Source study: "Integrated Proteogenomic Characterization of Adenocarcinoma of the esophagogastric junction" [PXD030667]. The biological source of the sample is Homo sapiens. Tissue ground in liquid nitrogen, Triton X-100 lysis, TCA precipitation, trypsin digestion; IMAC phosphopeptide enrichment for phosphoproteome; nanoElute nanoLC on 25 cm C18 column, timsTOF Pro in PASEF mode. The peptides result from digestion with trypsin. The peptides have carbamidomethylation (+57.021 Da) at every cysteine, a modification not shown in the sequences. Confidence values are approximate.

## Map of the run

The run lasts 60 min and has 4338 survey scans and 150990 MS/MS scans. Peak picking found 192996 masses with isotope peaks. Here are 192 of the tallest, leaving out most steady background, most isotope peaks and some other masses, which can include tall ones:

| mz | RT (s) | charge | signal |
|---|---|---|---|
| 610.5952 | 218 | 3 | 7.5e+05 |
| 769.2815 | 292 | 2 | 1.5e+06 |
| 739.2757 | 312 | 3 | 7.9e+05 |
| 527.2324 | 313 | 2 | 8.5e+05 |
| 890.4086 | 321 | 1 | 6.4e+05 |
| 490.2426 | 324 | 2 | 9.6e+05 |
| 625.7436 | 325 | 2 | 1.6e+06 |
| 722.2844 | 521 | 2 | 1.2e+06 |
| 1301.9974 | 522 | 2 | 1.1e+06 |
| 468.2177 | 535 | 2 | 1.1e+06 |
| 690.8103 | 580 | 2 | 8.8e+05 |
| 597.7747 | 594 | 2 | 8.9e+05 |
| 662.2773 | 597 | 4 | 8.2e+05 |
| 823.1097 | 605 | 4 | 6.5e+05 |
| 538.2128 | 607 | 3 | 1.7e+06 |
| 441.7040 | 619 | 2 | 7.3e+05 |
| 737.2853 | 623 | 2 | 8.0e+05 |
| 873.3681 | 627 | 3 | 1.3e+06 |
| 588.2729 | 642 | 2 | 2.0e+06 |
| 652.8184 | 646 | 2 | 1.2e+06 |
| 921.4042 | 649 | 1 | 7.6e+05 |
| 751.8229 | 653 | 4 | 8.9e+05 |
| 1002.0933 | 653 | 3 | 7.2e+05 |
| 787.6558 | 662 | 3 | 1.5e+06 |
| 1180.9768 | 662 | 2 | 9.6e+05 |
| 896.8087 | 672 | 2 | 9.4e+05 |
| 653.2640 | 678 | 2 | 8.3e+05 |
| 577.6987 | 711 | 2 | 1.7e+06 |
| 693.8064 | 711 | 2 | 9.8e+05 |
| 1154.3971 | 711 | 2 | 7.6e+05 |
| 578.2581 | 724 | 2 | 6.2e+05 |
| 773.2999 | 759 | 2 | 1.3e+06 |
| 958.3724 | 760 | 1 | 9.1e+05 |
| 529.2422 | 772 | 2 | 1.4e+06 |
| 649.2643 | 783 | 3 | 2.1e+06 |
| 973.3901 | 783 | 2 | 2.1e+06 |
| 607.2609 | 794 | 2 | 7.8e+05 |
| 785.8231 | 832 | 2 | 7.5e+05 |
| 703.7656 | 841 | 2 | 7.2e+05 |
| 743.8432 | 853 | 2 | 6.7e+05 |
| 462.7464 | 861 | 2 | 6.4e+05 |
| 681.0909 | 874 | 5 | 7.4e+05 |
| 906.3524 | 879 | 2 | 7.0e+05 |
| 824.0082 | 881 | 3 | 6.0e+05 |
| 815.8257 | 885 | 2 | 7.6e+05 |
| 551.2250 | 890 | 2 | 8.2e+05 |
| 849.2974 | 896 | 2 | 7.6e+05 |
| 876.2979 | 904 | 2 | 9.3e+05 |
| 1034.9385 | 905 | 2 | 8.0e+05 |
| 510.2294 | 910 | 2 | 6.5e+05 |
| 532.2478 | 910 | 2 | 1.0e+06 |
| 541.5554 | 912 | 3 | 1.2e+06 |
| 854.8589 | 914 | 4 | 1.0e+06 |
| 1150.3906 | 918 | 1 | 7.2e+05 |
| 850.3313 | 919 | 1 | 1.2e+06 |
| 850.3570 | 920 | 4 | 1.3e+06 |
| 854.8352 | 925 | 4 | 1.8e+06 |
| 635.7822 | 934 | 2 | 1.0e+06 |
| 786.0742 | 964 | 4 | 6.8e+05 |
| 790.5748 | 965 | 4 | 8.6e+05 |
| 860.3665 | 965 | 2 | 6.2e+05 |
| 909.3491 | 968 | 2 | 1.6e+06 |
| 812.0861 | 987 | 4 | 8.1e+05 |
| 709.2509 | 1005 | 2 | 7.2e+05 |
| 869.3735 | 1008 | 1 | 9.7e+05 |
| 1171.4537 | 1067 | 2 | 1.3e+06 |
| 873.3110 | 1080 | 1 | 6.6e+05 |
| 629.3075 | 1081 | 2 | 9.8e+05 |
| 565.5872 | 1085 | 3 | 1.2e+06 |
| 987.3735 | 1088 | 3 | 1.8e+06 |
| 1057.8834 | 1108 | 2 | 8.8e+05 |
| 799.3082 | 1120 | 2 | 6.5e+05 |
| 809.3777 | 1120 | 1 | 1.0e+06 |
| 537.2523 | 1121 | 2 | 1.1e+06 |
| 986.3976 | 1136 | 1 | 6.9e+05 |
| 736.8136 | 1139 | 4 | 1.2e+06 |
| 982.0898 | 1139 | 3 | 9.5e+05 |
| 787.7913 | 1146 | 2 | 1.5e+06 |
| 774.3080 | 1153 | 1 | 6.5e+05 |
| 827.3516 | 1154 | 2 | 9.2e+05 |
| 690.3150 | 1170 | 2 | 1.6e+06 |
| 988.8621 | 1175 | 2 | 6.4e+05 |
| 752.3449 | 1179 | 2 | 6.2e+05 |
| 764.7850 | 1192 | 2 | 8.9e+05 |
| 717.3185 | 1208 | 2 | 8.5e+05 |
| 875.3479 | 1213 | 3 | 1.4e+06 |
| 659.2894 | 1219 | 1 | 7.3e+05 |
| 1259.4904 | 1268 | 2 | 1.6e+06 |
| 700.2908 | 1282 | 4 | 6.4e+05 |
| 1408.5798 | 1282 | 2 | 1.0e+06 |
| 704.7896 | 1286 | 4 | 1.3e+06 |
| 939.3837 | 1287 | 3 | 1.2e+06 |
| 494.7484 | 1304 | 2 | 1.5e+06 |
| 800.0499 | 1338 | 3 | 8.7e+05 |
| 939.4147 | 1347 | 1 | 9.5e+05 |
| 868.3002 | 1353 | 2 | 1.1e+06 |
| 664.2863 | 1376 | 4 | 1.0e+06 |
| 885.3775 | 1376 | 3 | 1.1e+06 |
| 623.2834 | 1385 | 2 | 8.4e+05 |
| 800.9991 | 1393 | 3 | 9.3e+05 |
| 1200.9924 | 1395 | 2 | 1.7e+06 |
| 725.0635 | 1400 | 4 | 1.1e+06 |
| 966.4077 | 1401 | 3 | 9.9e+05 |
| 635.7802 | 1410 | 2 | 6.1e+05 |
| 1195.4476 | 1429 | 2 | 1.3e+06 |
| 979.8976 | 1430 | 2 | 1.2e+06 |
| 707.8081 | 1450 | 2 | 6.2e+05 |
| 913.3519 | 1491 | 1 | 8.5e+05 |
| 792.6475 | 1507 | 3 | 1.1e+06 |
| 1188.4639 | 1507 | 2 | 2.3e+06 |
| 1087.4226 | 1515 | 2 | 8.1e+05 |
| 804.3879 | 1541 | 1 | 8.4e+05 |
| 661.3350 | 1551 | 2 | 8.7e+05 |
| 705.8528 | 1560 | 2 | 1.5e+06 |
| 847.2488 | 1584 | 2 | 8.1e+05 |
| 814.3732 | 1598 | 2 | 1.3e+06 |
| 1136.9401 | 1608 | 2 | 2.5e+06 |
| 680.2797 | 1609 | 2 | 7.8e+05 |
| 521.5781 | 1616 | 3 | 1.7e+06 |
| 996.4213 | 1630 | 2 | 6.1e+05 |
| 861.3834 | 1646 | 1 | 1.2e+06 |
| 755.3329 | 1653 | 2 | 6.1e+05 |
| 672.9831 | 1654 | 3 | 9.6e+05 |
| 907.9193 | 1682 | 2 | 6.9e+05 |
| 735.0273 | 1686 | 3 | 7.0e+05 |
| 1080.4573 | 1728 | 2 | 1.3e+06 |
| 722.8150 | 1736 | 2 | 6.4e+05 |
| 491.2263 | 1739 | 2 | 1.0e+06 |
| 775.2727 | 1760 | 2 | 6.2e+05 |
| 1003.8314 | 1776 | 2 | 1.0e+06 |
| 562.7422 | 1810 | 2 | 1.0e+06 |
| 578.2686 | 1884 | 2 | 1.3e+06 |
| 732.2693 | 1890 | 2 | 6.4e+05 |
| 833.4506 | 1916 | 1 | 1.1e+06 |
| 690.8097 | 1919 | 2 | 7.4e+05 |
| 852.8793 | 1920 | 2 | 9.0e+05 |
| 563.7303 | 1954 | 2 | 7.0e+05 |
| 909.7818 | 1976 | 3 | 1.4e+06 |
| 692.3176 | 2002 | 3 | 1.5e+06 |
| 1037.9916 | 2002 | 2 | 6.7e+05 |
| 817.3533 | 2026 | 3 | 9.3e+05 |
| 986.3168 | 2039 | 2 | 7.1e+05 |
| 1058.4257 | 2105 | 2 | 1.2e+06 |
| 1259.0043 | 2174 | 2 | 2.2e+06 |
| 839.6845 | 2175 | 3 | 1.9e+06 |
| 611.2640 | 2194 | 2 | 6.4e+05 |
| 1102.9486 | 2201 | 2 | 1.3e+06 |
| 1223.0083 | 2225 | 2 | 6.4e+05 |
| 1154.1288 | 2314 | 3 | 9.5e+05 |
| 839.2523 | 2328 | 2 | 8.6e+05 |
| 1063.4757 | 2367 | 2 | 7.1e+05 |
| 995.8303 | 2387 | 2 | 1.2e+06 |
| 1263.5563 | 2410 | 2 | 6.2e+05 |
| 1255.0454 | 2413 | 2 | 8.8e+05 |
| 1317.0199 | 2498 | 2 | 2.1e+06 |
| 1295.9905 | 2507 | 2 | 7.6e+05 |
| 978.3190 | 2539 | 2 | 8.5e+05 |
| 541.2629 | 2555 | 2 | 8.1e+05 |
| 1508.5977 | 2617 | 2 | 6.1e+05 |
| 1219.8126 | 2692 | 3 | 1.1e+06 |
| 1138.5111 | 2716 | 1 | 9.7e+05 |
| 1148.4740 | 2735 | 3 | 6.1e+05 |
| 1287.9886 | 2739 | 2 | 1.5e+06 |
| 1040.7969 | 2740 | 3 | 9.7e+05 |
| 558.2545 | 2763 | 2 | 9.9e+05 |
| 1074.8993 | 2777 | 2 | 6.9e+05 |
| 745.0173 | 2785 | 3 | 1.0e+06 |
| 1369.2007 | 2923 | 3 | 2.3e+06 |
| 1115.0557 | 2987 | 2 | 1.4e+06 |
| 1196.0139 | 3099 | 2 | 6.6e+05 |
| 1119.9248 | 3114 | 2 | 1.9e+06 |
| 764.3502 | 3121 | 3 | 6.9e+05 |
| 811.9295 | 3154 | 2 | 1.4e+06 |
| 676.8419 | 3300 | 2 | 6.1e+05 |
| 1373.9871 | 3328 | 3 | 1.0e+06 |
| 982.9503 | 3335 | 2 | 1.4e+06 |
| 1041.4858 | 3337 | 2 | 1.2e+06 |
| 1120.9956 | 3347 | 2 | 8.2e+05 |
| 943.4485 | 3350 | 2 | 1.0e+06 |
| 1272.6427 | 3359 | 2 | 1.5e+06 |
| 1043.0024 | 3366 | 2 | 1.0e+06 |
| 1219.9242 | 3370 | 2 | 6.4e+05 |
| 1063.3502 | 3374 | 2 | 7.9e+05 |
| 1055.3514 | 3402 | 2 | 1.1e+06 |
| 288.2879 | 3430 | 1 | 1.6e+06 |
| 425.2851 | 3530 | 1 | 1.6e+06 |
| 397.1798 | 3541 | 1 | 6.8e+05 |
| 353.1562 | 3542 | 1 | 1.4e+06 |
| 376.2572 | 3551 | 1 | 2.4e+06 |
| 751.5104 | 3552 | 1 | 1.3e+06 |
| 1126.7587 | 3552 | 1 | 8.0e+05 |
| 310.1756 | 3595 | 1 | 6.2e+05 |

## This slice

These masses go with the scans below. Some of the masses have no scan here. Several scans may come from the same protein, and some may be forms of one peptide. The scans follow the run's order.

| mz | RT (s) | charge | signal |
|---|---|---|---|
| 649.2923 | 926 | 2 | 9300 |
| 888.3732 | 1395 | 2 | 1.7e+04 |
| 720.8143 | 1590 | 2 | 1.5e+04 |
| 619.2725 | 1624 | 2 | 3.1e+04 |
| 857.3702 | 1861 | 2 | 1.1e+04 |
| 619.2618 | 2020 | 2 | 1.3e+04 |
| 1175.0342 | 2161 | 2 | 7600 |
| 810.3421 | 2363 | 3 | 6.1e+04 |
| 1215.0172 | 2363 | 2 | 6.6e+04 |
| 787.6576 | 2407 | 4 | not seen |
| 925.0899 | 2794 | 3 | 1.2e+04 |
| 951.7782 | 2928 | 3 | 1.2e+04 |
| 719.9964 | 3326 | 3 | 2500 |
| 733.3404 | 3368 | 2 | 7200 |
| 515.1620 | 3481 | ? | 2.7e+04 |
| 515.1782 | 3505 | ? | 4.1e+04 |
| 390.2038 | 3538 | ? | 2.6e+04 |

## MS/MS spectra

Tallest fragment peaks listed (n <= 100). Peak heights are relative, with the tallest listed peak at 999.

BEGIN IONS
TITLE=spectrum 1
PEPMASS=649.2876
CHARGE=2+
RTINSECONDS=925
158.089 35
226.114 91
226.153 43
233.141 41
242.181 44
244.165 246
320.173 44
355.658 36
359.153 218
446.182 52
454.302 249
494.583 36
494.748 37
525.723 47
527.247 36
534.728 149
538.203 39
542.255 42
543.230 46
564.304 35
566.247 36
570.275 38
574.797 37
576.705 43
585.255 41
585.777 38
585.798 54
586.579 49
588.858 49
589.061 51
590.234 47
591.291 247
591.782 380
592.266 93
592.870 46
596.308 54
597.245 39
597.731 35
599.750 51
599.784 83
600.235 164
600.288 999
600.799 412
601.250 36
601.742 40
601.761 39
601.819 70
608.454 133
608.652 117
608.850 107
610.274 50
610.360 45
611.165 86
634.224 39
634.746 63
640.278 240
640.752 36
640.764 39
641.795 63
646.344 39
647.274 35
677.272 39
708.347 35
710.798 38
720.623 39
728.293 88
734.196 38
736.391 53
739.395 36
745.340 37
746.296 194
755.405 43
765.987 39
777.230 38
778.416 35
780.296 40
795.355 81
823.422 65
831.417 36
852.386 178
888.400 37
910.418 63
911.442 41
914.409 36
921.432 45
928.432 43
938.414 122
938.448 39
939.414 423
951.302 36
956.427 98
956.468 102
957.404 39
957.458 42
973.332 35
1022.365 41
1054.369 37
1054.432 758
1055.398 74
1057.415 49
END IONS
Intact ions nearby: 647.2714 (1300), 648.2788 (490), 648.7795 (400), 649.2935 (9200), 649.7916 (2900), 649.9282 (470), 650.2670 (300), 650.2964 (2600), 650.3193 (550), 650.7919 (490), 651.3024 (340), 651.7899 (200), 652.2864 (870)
Putative peptide: DKDSGSSS(ph)PLPK
How sure: fairly high
Lower-ranked matches: none close
Protein: Glucocorticoid-induced transcript 1 protein (GLCCI1, Q86VQ1)
Peak identities: 244.17 y2; 454.30 y4; 795.36 y7; 852.39 y8; 939.41 y9; 1054.43 y10; 591.78 y11^2+; 359.15 b3; 446.18 b4; 590.23 b6; 677.27 b7; 226.15 y2-18; 610.36 y6-98; 956.47 y10-98; 226.11 b2-18; 746.30 b8-98; 956.43 b10-98; 527.25 b11-98^2+; 600.29 prec-98^2+; 640.28 prec-18^2+; 640.76 prec-17^2+

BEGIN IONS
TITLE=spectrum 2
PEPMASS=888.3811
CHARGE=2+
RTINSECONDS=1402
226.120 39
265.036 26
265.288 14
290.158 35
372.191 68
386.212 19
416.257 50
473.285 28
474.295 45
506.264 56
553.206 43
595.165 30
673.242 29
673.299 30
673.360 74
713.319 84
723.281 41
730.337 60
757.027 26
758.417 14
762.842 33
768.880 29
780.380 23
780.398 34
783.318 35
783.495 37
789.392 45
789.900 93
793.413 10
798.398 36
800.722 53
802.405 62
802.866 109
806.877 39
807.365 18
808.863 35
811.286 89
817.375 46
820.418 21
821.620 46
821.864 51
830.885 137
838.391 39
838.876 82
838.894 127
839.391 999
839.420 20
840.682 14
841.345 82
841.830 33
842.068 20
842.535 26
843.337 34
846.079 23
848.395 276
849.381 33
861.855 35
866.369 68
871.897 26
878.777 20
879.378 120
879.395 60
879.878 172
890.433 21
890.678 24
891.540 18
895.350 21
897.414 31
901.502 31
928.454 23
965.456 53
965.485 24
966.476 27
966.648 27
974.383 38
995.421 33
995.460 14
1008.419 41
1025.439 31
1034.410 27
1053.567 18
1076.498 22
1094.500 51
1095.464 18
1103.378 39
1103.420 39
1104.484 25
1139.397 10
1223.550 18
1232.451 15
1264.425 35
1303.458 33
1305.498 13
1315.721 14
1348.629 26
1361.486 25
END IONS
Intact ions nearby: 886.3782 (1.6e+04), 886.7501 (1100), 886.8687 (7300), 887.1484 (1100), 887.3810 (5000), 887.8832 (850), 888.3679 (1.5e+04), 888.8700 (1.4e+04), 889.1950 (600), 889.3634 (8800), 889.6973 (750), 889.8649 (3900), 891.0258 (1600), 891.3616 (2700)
Putative peptide: TQRS(ph)EEYEAEGQLR
How sure: fairly high
Lower-ranked matches: none close
Protein: Ninein (NIN, Q8N4C6)
Peak identities: 416.26 y3; 473.29 y4; 673.36 y6; 802.41 y7; 965.46 y8; 1094.50 y9; 1223.55 y10; 386.21 b3; 553.21 b4; 811.29 b6; 1103.42 b8; 1303.46 b10; 1076.50 y9-18; 713.32 b6-98; 839.39 prec-98^2+; 879.38 prec-18^2+; 879.88 prec-17^2+

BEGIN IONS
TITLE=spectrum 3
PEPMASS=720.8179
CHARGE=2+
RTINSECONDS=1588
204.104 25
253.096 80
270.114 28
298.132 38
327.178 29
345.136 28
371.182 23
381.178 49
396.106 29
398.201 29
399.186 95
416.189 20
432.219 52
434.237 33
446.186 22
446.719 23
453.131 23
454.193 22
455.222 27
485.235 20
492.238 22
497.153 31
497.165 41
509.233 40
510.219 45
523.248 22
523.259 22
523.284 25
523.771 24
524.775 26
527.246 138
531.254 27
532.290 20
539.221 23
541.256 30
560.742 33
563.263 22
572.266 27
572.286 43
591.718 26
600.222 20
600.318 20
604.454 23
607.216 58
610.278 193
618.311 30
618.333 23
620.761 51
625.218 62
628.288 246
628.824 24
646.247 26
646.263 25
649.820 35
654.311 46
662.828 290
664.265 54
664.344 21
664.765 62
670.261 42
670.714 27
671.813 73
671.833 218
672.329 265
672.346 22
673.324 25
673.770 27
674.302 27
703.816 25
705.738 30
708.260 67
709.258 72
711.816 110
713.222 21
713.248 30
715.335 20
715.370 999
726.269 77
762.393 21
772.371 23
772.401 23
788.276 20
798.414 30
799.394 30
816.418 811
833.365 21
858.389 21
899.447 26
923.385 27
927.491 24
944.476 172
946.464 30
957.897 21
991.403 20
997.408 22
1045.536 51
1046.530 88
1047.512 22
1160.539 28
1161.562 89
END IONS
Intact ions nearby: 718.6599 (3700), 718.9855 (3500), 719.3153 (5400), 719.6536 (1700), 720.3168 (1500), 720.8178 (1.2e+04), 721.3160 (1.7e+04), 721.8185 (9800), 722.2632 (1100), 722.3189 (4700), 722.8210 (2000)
Putative peptide: S(ph)IDTQTPSVQER
How sure: high
Lower-ranked matches: none close
Protein: Glucocorticoid-induced transcript 1 protein (GLCCI1, Q86VQ1)
Peak identities: 432.22 y3; 618.31 y5; 715.37 y6; 816.42 y7; 944.48 y8; 1045.54 y9; 523.26 y9^2+; 1160.54 y10; 497.17 b4; 625.22 b5; 726.27 b6; 600.32 y5-18; 798.41 y7-18; 799.39 y7-17; 572.27 y10-17^2+; 399.19 b4-98; 527.25 b5-98; 607.22 b5-18; 628.29 b6-98; 708.26 b6-18; 991.40 b9-18; 253.10 a2; 671.83 prec-98^2+; 711.82 prec-18^2+; 446.19 int. DTQT; 541.26 int. PSVQE; 672.33 prec-98^2+ isotope

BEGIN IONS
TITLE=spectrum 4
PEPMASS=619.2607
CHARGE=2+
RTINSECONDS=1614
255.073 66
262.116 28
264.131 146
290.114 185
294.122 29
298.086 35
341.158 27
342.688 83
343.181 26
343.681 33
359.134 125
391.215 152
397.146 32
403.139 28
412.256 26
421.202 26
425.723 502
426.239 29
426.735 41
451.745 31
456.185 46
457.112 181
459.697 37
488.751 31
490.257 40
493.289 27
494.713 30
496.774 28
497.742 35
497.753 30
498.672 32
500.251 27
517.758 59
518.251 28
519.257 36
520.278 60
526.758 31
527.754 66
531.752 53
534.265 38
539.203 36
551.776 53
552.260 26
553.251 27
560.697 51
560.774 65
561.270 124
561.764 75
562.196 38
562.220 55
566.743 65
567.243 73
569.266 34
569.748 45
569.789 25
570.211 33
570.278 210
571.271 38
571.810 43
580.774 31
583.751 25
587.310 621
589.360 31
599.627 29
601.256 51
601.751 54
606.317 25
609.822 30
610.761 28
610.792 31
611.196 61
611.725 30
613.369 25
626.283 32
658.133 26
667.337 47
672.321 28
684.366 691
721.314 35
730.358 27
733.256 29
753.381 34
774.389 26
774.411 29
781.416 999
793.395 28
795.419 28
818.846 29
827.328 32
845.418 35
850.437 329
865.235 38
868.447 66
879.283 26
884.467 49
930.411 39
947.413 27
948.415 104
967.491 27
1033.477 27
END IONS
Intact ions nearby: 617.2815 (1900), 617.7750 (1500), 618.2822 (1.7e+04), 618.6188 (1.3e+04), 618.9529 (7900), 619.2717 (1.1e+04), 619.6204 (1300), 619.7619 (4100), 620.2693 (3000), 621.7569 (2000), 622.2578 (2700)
Putative peptide: none found

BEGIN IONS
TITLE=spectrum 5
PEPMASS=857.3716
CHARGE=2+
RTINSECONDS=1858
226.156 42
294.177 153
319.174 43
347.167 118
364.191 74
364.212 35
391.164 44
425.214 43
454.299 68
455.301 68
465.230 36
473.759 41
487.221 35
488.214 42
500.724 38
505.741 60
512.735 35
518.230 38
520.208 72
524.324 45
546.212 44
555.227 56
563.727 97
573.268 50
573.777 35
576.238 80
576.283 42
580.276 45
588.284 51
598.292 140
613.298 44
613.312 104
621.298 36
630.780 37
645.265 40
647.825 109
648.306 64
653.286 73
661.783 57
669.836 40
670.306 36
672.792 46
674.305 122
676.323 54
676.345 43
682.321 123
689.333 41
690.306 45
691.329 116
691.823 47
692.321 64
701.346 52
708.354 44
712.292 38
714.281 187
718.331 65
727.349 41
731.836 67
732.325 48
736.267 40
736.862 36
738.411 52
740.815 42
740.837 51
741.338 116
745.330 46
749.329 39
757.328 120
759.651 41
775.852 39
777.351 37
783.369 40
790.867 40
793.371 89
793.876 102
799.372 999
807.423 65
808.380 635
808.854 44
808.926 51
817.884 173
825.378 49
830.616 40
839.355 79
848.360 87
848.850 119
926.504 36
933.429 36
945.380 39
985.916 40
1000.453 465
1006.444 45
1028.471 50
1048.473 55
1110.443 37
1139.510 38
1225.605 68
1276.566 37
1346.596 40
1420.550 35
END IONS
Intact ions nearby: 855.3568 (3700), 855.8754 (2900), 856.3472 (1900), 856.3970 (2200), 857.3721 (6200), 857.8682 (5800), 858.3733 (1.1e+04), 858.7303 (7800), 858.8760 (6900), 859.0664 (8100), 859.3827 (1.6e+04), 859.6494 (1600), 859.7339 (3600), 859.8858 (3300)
Putative peptide: YASS(ph)PKPNNSYMFK
How sure: fairly high
Lower-ranked matches: YAS(ph)SPKPNNSYMFK [very low]
Too few site-determining ions to place the modification firmly.
Protein: Glucocorticoid-induced transcript 1 protein (GLCCI1, Q86VQ1)
Peak identities (best match): 294.18 y2; 425.21 y3; 588.28 y4; 1000.45 y8; 500.72 y8^2+; 1225.61 y10; 613.31 y10^2+; 775.85 y13^2+; 714.28 b6; 520.21 b9^2+; 563.73 b10^2+; 645.27 b11^2+; 1420.55 b12; 647.83 y11-98^2+; 691.33 y12-98^2+; 391.16 b4-98; 488.21 b5-98; 1028.47 b10-98; 555.23 b10-17^2+; 661.78 b12-98^2+; 808.38 prec-98^2+; 848.36 prec-18^2+; 848.85 prec-17^2+; 576.24 int. PNNSY

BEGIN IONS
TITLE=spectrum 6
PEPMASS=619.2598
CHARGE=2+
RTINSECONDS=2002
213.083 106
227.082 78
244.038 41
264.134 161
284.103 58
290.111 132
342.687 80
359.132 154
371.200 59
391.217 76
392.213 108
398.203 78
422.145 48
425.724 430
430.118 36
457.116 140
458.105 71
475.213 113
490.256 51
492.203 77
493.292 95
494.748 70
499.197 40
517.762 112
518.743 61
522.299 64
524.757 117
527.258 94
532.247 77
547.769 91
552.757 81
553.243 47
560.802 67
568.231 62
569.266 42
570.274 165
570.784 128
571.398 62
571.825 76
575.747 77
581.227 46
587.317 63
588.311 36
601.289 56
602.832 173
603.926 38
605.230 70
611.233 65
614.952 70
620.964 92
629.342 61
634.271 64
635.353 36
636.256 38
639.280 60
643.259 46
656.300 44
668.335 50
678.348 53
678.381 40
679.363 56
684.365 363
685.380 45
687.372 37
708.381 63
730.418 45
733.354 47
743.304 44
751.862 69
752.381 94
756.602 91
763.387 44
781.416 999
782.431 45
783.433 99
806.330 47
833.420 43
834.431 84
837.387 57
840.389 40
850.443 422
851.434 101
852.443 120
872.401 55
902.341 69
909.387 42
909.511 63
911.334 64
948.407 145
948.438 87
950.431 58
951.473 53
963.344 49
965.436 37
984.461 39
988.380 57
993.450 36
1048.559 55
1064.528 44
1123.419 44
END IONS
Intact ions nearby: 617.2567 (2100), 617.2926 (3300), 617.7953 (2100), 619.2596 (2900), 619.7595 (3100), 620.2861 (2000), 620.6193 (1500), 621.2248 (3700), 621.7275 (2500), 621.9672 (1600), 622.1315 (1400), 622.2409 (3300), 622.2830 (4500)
Putative peptide: MS(ph)SASVTAFEK
How sure: very low
Lower-ranked matches: none close
Protein: HAUS augmin-like complex subunit 6 (HAUS6, Q7Z4H7), if the peptide is right
Peak identities: 781.42 y7; 852.44 y8; 457.12 b4; 763.39 y7-18; 834.43 y8-18; 359.13 b4-98; 993.45 b10-98; 570.27 prec-98^2+

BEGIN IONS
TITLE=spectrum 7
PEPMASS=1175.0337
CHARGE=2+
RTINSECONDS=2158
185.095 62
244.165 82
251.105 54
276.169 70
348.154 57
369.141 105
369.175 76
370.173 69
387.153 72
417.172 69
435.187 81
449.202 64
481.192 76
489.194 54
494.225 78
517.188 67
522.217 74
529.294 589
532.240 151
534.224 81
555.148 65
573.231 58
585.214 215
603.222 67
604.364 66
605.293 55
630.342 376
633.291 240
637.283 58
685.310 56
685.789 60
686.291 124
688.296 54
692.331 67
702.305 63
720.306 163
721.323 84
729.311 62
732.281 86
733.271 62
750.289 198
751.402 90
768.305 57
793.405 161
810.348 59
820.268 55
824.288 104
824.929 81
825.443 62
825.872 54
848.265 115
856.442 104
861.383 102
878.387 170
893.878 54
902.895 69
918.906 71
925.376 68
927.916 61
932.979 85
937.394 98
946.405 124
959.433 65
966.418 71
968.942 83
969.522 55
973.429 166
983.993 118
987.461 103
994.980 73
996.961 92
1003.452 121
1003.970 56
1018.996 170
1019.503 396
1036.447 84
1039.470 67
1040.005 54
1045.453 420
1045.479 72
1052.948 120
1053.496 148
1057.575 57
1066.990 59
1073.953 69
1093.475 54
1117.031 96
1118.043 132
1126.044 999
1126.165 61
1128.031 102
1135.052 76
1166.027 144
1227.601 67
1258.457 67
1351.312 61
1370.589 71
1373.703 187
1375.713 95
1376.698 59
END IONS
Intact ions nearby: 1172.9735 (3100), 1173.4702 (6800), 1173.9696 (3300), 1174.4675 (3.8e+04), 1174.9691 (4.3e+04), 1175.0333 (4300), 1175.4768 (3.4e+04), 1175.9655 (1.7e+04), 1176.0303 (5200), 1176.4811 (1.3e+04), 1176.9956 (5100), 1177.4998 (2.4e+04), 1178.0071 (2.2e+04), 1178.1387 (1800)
Putative peptide: S(ph)ESTSEFKPGYSLHDTSVAVK
How sure: medium
Lower-ranked matches: SES(ph)TSEFKPGYSLHDTSVAVK [very low]
Too few site-determining ions to place the modification firmly.
Protein: Probable G-protein coupled receptor 34 (GPR34, Q9UPC5)
Peak identities (best match): 604.36 y6; 856.44 y8; 969.52 y9; 1373.70 y13; 751.40 y14^2+; 824.93 y15^2+; 932.98 y17^2+; 848.27 b7; 387.15 b4-98; 603.22 b6-98; 750.29 b7-98; 878.39 b8-98; 1003.45 b19-98^2+; 1093.48 b20-17^2+; 820.27 a7; 1126.04 prec-98^2+; 1166.03 prec-18^2+

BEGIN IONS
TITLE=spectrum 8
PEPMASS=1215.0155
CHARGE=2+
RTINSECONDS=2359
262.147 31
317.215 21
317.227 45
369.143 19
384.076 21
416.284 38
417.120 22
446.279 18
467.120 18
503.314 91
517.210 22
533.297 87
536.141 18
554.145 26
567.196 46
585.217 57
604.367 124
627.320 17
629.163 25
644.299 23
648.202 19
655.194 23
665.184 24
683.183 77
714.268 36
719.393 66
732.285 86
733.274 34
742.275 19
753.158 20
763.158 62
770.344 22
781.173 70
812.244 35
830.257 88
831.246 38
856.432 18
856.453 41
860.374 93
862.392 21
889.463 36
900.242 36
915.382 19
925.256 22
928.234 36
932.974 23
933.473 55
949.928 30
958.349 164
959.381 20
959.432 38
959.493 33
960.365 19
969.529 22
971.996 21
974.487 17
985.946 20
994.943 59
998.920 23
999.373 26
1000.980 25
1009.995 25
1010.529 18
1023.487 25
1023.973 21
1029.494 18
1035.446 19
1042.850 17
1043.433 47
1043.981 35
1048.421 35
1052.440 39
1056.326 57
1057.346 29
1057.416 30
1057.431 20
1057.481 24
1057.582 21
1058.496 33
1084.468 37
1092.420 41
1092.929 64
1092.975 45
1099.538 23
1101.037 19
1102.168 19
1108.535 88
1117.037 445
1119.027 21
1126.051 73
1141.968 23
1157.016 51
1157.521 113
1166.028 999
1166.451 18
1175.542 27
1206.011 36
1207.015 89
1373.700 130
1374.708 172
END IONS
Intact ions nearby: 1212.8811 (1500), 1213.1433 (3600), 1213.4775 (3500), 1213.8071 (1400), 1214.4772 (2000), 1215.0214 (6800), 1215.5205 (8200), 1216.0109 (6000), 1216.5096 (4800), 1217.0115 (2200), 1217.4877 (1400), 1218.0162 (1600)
Putative peptide: S(ph)EST(ph)SEFKPGYSLHDTSVAVK
How sure: medium
Lower-ranked matches: SES(ph)T(ph)SEFKPGYSLHDTSVAVK [very low]
Too few site-determining ions to place the modification firmly.
Protein: Probable G-protein coupled receptor 34 (GPR34, Q9UPC5)
Peak identities (best match): 317.22 y3; 416.28 y4; 503.31 y5; 604.37 y6; 719.39 y7; 856.45 y8; 969.53 y9; 1373.70 y13; 889.46 y16^2+; 932.97 y17^2+; 1023.49 y18^2+; 384.08 b3; 781.17 b6; 928.23 b7; 1056.33 b8; 1092.42 b19^2+; 1141.97 b20^2+; 974.49 y18-98^2+; 1058.50 y19-17^2+; 467.12 b4-98; 554.15 b5-98; 683.18 b6-98; 763.16 b6-18; 830.26 b7-98; 958.35 b8-98; 1048.42 b18-17^2+; 1043.43 b19-98^2+; 1092.98 b20-98^2+; 900.24 a7; 1166.03 prec-98^2+; 1206.01 prec-18^2+; 1092.93 b19^2+ isotope; 1374.71 y13 isotope

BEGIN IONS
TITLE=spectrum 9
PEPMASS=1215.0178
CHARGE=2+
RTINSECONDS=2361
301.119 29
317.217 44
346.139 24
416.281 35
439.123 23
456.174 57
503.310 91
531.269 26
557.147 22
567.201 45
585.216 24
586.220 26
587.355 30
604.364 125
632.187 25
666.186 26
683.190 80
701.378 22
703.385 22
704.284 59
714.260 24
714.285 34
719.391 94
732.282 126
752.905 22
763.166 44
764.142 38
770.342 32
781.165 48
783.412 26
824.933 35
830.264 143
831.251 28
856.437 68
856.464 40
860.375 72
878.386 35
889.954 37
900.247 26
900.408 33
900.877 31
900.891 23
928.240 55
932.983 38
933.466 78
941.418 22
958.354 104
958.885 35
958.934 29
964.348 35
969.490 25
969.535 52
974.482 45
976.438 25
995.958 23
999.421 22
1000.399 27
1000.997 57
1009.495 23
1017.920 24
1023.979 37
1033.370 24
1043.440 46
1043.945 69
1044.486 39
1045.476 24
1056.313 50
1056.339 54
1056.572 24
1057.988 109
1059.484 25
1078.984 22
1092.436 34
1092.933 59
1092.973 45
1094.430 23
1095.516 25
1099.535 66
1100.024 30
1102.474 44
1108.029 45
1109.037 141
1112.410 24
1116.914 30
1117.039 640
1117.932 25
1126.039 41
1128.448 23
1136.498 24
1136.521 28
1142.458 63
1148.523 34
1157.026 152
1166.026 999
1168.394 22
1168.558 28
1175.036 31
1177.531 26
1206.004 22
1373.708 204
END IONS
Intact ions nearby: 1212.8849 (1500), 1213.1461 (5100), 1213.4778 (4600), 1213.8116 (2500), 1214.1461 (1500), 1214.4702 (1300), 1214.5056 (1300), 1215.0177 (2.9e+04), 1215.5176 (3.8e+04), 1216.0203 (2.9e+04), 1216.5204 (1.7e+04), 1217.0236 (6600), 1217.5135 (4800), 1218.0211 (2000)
Putative peptide: SES(ph)T(ph)SEFKPGYSLHDTSVAVK
How sure: low
Lower-ranked matches: SES(ph)TS(ph)EFKPGYSLHDTSVAVK [very low]; S(ph)EST(ph)SEFKPGYSLHDTSVAVK [very low]; S(ph)ES(ph)TSEFKPGYSLHDTSVAVK [very low]
Too few site-determining ions to place the modification firmly.
Protein: Probable G-protein coupled receptor 34 (GPR34, Q9UPC5)
Peak identities (best match): 317.22 y3; 416.28 y4; 503.31 y5; 604.36 y6; 719.39 y7; 856.46 y8; 969.54 y9; 1056.57 y10; 1373.71 y13; 824.93 y15^2+; 932.98 y17^2+; 781.17 b6; 928.24 b7; 1056.34 b8; 1092.44 b19^2+; 701.38 y7-18; 974.48 y18-98^2+; 1057.99 y19-98^2+; 683.19 b6-98; 763.17 b6-18; 830.26 b7-98; 958.35 b8-98; 1112.41 b10-98; 1043.44 b19-98^2+; 1092.97 b20-98^2+; 900.25 a7; 1166.03 prec-98^2+; 1206.00 prec-18^2+; 1043.95 b19-98^2+ isotope; 1092.93 b19^2+ isotope

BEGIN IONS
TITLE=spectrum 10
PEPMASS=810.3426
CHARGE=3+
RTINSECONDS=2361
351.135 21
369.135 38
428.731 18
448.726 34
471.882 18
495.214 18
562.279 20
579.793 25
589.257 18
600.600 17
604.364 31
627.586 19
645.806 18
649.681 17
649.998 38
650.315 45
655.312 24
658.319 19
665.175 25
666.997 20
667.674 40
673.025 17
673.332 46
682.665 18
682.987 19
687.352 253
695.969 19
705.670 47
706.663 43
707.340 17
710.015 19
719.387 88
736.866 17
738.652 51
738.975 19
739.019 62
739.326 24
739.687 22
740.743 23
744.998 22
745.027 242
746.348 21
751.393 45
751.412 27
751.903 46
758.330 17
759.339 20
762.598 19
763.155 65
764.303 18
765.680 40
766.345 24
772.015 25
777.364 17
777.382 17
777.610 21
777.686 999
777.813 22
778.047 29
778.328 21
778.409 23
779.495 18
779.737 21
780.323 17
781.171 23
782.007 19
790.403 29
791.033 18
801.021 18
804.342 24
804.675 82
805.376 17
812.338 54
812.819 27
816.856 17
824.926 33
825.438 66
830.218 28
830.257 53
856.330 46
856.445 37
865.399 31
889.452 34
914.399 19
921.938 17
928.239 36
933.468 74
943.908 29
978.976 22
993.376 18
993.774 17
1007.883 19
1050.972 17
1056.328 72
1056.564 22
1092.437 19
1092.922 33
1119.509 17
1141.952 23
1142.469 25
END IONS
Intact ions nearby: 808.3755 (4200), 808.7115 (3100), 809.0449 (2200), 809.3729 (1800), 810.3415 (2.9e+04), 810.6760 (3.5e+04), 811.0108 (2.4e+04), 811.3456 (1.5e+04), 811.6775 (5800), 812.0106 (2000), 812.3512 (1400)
Putative peptide: S(ph)ES(ph)TSEFKPGYSLHDTSVAVK
How sure: low
Lower-ranked matches: S(ph)EST(ph)SEFKPGYSLHDTSVAVK [very low]; S(ph)ESTS(ph)EFKPGYSLHDTSVAVK [very low]; SES(ph)TS(ph)EFKPGYSLHDTSVAVK [very low]
Too few site-determining ions to place the modification firmly.
Protein: Probable G-protein coupled receptor 34 (GPR34, Q9UPC5)
Peak identities (best match): 604.36 y6; 719.39 y7; 856.45 y8; 428.73 y8^2+; 1056.56 y10; 687.35 y13^2+; 751.41 y14^2+; 824.93 y15^2+; 889.45 y16^2+; 781.17 b6; 928.24 b7; 1056.33 b8; 1092.44 b19^2+; 1141.95 b20^2+; 763.16 b6-18; 830.26 b7-98; 777.69 prec-98^3+; 804.34 prec-18^3+; 804.68 prec-17^3+

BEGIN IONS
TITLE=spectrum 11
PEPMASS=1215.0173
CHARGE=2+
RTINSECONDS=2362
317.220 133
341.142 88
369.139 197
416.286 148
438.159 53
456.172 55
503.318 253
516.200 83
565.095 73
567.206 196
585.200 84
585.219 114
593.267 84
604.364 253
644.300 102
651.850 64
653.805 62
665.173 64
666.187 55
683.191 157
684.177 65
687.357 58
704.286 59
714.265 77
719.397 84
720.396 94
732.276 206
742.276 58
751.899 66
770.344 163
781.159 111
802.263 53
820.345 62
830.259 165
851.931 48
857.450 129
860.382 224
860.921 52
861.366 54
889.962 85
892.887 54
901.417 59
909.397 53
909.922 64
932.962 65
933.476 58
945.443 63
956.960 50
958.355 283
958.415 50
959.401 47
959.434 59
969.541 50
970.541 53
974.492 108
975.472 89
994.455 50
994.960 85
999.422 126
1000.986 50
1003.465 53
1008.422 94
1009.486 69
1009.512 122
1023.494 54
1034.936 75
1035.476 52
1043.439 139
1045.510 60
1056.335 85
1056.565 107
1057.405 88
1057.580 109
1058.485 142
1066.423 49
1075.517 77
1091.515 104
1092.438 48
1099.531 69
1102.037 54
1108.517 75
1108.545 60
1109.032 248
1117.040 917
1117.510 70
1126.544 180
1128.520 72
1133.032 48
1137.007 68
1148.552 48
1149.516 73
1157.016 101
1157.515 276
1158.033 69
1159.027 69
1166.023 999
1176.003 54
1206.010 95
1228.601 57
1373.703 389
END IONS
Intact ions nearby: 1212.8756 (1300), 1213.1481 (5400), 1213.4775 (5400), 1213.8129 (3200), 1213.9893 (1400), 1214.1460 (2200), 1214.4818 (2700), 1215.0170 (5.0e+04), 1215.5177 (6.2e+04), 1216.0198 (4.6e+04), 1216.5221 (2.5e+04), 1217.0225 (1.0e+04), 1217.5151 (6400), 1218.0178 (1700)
Putative peptide: S(ph)EST(ph)SEFKPGYSLHDTSVAVK
How sure: low
Lower-ranked matches: S(ph)ESTS(ph)EFKPGYSLHDTSVAVK [very low]; S(ph)ES(ph)TSEFKPGYSLHDTSVAVK [very low]; SES(ph)T(ph)SEFKPGYSLHDTSVAVK [very low]
Too few site-determining ions to place the modification firmly.
Protein: Probable G-protein coupled receptor 34 (GPR34, Q9UPC5)
Peak identities (best match): 317.22 y3; 416.29 y4; 503.32 y5; 604.36 y6; 719.40 y7; 969.54 y9; 1056.57 y10; 1373.70 y13; 687.36 y13^2+; 932.96 y17^2+; 1023.49 y18^2+; 565.10 b4; 781.16 b6; 1056.34 b8; 1092.44 b19^2+; 974.49 y18-98^2+; 1058.49 y19-17^2+; 683.19 b6-98; 830.26 b7-98; 958.36 b8-98; 1043.44 b19-98^2+; 1166.02 prec-98^2+; 1206.01 prec-18^2+; 970.54 y9 isotope

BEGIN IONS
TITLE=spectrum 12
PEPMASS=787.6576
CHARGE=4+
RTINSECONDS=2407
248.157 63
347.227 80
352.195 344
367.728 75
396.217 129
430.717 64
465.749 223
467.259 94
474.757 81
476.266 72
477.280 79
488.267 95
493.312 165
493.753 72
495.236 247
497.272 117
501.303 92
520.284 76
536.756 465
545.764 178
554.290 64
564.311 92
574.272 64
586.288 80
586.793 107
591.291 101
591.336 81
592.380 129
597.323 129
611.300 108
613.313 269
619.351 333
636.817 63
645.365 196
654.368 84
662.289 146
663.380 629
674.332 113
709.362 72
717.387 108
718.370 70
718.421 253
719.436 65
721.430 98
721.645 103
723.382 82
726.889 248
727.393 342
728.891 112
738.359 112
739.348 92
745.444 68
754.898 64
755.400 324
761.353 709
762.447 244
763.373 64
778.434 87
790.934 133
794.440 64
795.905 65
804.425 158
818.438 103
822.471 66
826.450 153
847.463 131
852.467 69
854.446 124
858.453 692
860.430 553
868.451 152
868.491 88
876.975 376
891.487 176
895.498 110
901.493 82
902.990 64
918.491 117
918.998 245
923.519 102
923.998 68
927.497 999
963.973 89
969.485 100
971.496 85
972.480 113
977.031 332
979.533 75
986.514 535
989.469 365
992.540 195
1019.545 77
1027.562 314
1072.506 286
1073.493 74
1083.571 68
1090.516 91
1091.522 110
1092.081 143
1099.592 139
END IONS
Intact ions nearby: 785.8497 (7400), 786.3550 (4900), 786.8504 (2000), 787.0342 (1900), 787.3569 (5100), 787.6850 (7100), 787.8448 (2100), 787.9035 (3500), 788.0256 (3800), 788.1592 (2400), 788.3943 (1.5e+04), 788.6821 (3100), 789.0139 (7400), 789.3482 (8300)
Putative peptide: no reliable match

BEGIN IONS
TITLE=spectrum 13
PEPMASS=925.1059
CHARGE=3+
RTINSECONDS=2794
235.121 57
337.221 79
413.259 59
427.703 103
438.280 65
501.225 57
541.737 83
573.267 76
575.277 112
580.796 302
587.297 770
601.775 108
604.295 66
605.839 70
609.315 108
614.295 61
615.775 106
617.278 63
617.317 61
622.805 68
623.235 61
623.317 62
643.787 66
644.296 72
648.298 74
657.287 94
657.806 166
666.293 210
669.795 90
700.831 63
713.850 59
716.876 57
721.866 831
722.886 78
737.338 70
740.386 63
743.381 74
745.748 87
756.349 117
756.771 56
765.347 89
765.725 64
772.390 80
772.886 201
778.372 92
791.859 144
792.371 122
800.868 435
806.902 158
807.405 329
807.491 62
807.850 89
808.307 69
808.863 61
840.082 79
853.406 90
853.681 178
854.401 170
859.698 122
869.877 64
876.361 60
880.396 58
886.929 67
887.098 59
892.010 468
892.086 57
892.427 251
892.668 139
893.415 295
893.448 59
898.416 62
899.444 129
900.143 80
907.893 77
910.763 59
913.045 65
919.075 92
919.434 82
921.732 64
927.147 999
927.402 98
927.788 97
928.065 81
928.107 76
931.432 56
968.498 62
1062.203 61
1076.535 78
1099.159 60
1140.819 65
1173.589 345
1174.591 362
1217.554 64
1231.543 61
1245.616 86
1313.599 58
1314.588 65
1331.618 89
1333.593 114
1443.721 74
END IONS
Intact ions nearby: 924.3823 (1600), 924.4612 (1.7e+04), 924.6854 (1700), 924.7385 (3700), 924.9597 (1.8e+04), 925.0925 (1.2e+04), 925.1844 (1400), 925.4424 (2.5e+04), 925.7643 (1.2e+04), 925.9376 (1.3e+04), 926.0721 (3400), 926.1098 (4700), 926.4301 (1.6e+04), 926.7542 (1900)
Putative peptide: S(ph)PLLSASHSGNVTPTAPPYLQESSPR
How sure: low
Lower-ranked matches: none close
Protein: Type 2 phosphatidylinositol 4,5-bisphosphate 4-phosphatase (PIP4P2, Q8N4L2), if the peptide is right
Peak identities: 575.28 y5; 1076.54 y9; 1173.59 y10; 587.30 y10^2+; 721.87 y13^2+; 772.39 y14^2+; 615.78 b12^2+; 666.29 b13^2+; 765.35 b15^2+; 800.87 b16^2+; 614.30 y11-17^2+; 1313.60 b13-18; 617.32 b13-98^2+; 657.29 b13-18^2+; 756.35 b15-18^2+; 791.86 b16-18^2+; 919.43 prec-17^3+; 1174.59 y10 isotope

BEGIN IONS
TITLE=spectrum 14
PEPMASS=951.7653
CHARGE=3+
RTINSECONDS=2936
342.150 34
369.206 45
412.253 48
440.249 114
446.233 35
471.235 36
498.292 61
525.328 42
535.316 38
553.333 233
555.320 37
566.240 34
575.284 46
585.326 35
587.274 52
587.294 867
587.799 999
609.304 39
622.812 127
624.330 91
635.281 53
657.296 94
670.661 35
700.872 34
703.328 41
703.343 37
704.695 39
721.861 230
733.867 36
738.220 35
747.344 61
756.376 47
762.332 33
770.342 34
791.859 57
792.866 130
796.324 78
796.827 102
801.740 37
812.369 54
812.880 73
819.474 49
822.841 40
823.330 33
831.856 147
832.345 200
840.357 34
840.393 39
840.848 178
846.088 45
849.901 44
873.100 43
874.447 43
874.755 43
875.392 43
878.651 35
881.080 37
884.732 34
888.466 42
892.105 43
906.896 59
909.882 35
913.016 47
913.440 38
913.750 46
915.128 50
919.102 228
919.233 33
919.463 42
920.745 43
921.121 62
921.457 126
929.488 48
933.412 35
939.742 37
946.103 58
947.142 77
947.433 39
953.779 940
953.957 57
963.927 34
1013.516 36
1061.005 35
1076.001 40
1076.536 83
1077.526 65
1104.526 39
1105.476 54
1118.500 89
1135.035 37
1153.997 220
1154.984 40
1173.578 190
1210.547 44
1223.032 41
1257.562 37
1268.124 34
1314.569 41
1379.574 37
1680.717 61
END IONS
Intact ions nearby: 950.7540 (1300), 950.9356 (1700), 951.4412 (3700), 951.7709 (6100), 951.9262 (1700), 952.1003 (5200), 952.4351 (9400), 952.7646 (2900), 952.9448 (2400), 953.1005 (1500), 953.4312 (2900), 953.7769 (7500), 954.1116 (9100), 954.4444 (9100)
Putative peptide: S(ph)PLLSASHSGNVT(ph)PTAPPYLQESSPR
How sure: medium
Lower-ranked matches: SPLLSAS(ph)HSGNVT(ph)PTAPPYLQESSPR [very low]; SPLLS(ph)ASHSGNVT(ph)PTAPPYLQESSPR [very low]; SPLLSASHS(ph)GNVT(ph)PTAPPYLQESSPR [very low]
Too few site-determining ions to place the modification firmly.
Protein: Type 2 phosphatidylinositol 4,5-bisphosphate 4-phosphatase (PIP4P2, Q8N4L2)
Peak identities (best match): 446.23 y4; 703.33 y6; 1076.54 y9; 1173.58 y10; 587.29 y10^2+; 622.81 y11^2+; 721.86 y13^2+; 812.37 y14^2+; 947.43 y17^2+; 566.24 b11^2+; 840.85 b16^2+; 919.46 b10-98; 657.30 b13-98^2+; 796.32 b15-18^2+; 791.86 b16-98^2+; 832.35 b16-17^2+; 840.39 b17-98^2+; 919.10 prec-98^3+; 587.80 y10^2+ isotope; 796.83 b15-18^2+ isotope

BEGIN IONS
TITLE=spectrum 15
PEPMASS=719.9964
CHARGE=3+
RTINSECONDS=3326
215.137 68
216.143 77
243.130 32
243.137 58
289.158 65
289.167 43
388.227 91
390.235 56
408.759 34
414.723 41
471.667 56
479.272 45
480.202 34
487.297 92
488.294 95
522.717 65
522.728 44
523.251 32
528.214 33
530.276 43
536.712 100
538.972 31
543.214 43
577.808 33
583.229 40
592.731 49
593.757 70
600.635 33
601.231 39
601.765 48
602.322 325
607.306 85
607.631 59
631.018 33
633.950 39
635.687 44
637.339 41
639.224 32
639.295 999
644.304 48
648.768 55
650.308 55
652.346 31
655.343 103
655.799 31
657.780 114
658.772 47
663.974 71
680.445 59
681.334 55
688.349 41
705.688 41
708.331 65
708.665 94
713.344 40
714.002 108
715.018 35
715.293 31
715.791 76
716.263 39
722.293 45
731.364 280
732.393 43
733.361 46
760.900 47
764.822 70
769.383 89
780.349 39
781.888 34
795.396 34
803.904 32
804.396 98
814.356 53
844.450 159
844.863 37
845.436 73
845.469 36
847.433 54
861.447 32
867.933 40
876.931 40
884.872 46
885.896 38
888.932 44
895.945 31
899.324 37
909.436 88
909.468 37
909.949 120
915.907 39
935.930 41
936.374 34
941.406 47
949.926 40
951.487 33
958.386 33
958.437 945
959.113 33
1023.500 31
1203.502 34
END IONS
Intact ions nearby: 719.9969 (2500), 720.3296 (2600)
Putative peptide: LEPNS(ph)PMHGGTLLEDVVGGR
How sure: high
Lower-ranked matches: none close
Protein: HAUS augmin-like complex subunit 6 (HAUS6, Q7Z4H7)
Peak identities: 289.16 y3; 388.23 y4; 487.30 y5; 602.32 y6; 731.36 y7; 844.45 y8; 479.27 y9^2+; 655.34 y13^2+; 769.38 y15^2+; 958.44 y18^2+; 639.30 y18^3+; 243.14 b2; 601.23 b11^2+; 657.78 b12^2+; 885.90 b16^2+; 713.34 y7-18; 577.81 y12-18^2+; 803.90 y16-98^2+; 909.44 y18-98^2+; 949.93 y18-17^2+; 523.25 b5-98; 592.73 b11-17^2+; 648.77 b12-18^2+; 215.14 a2; 714.00 prec-18^3+; 480.20 int. PMHGG

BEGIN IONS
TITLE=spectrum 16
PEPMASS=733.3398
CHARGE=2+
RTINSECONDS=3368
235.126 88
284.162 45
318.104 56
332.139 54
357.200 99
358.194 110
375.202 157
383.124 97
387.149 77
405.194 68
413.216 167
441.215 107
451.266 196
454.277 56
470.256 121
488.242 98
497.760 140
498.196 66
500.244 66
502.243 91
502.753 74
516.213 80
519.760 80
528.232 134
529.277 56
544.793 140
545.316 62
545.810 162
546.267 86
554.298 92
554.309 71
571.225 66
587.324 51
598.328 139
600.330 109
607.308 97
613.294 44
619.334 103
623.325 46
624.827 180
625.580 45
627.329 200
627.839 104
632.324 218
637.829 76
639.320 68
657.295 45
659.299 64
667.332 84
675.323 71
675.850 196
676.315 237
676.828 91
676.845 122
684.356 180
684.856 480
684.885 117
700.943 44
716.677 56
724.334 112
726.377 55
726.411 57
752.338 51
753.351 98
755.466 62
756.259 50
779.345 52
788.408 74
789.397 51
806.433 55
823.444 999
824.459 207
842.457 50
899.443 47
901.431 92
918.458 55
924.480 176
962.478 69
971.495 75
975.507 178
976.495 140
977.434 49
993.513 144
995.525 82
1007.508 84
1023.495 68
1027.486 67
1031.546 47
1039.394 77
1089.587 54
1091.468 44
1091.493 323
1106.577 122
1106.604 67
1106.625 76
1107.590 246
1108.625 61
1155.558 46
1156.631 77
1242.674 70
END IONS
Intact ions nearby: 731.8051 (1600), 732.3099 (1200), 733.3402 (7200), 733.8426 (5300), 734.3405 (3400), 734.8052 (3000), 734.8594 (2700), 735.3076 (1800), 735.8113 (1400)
Putative peptide: NFLS(ph)TPQFLYR
How sure: medium
Lower-ranked matches: NFLST(ph)PQFLYR [very low]
Too few site-determining ions to place the modification firmly.
Protein: Derlin-1 (DERL1, Q9BUN8)
Peak identities (best match): 451.27 y3; 598.33 y4; 823.44 y6; 924.48 y7; 1091.49 y8; 676.32 y10^2+; 375.20 b3; 806.43 y6-17; 993.51 y8-98; 1106.60 y9-98; 627.33 y10-98^2+; 667.33 y10-18^2+; 684.36 prec-98^2+; 724.33 prec-18^2+

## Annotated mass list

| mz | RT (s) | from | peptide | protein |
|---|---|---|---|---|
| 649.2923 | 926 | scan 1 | DKDSGSSS(ph)PLPK | GLCCI1 |
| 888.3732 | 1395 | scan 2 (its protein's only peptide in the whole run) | TQRS(ph)EEYEAEGQLR | NIN (rests on one peptide) |
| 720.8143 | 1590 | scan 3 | S(ph)IDTQTPSVQER | GLCCI1 |
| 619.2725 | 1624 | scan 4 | no label | - |
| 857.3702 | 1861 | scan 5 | YASS(ph)PKPNNSYMFK (site uncertain) | GLCCI1 |
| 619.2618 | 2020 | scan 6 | MS(ph)SASVTAFEK (only a guess) | HAUS6, if the peptide is right |
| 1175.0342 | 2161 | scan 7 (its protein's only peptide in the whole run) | S(ph)ESTSEFKPGYSLHDTSVAVK (site uncertain) | GPR34 (rests on one peptide) |
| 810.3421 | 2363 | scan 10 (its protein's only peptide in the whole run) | S(ph)ES(ph)TSEFKPGYSLHDTSVAVK (site uncertain) | GPR34 (rests on one peptide) |
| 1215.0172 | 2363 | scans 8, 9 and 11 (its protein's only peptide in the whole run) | S(ph)EST(ph)SEFKPGYSLHDTSVAVK (site uncertain) | GPR34 (rests on one peptide) |
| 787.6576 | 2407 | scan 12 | no label | - |
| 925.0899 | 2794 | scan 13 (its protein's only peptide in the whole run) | S(ph)PLLSASHSGNVTPTAPPYLQESSPR (uncertain) | PIP4P2, if the peptide is right (rests on one peptide) |
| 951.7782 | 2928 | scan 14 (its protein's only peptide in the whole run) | S(ph)PLLSASHSGNVT(ph)PTAPPYLQESSPR (site uncertain) | PIP4P2 (rests on one peptide) |
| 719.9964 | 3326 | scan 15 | LEPNS(ph)PMHGGTLLEDVVGGR | HAUS6 |
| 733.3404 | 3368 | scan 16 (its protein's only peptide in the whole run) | NFLS(ph)TPQFLYR (site uncertain) | DERL1 (rests on one peptide) |
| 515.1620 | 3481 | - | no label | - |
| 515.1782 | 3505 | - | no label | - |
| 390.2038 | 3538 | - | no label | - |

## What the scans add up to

- Scans 1, 3 and 5: 3 peptides of Glucocorticoid-induced transcript 1 protein (GLCCI1, Q86VQ1). These scans cover residues 345-356 and 391-416 of its 547 residues.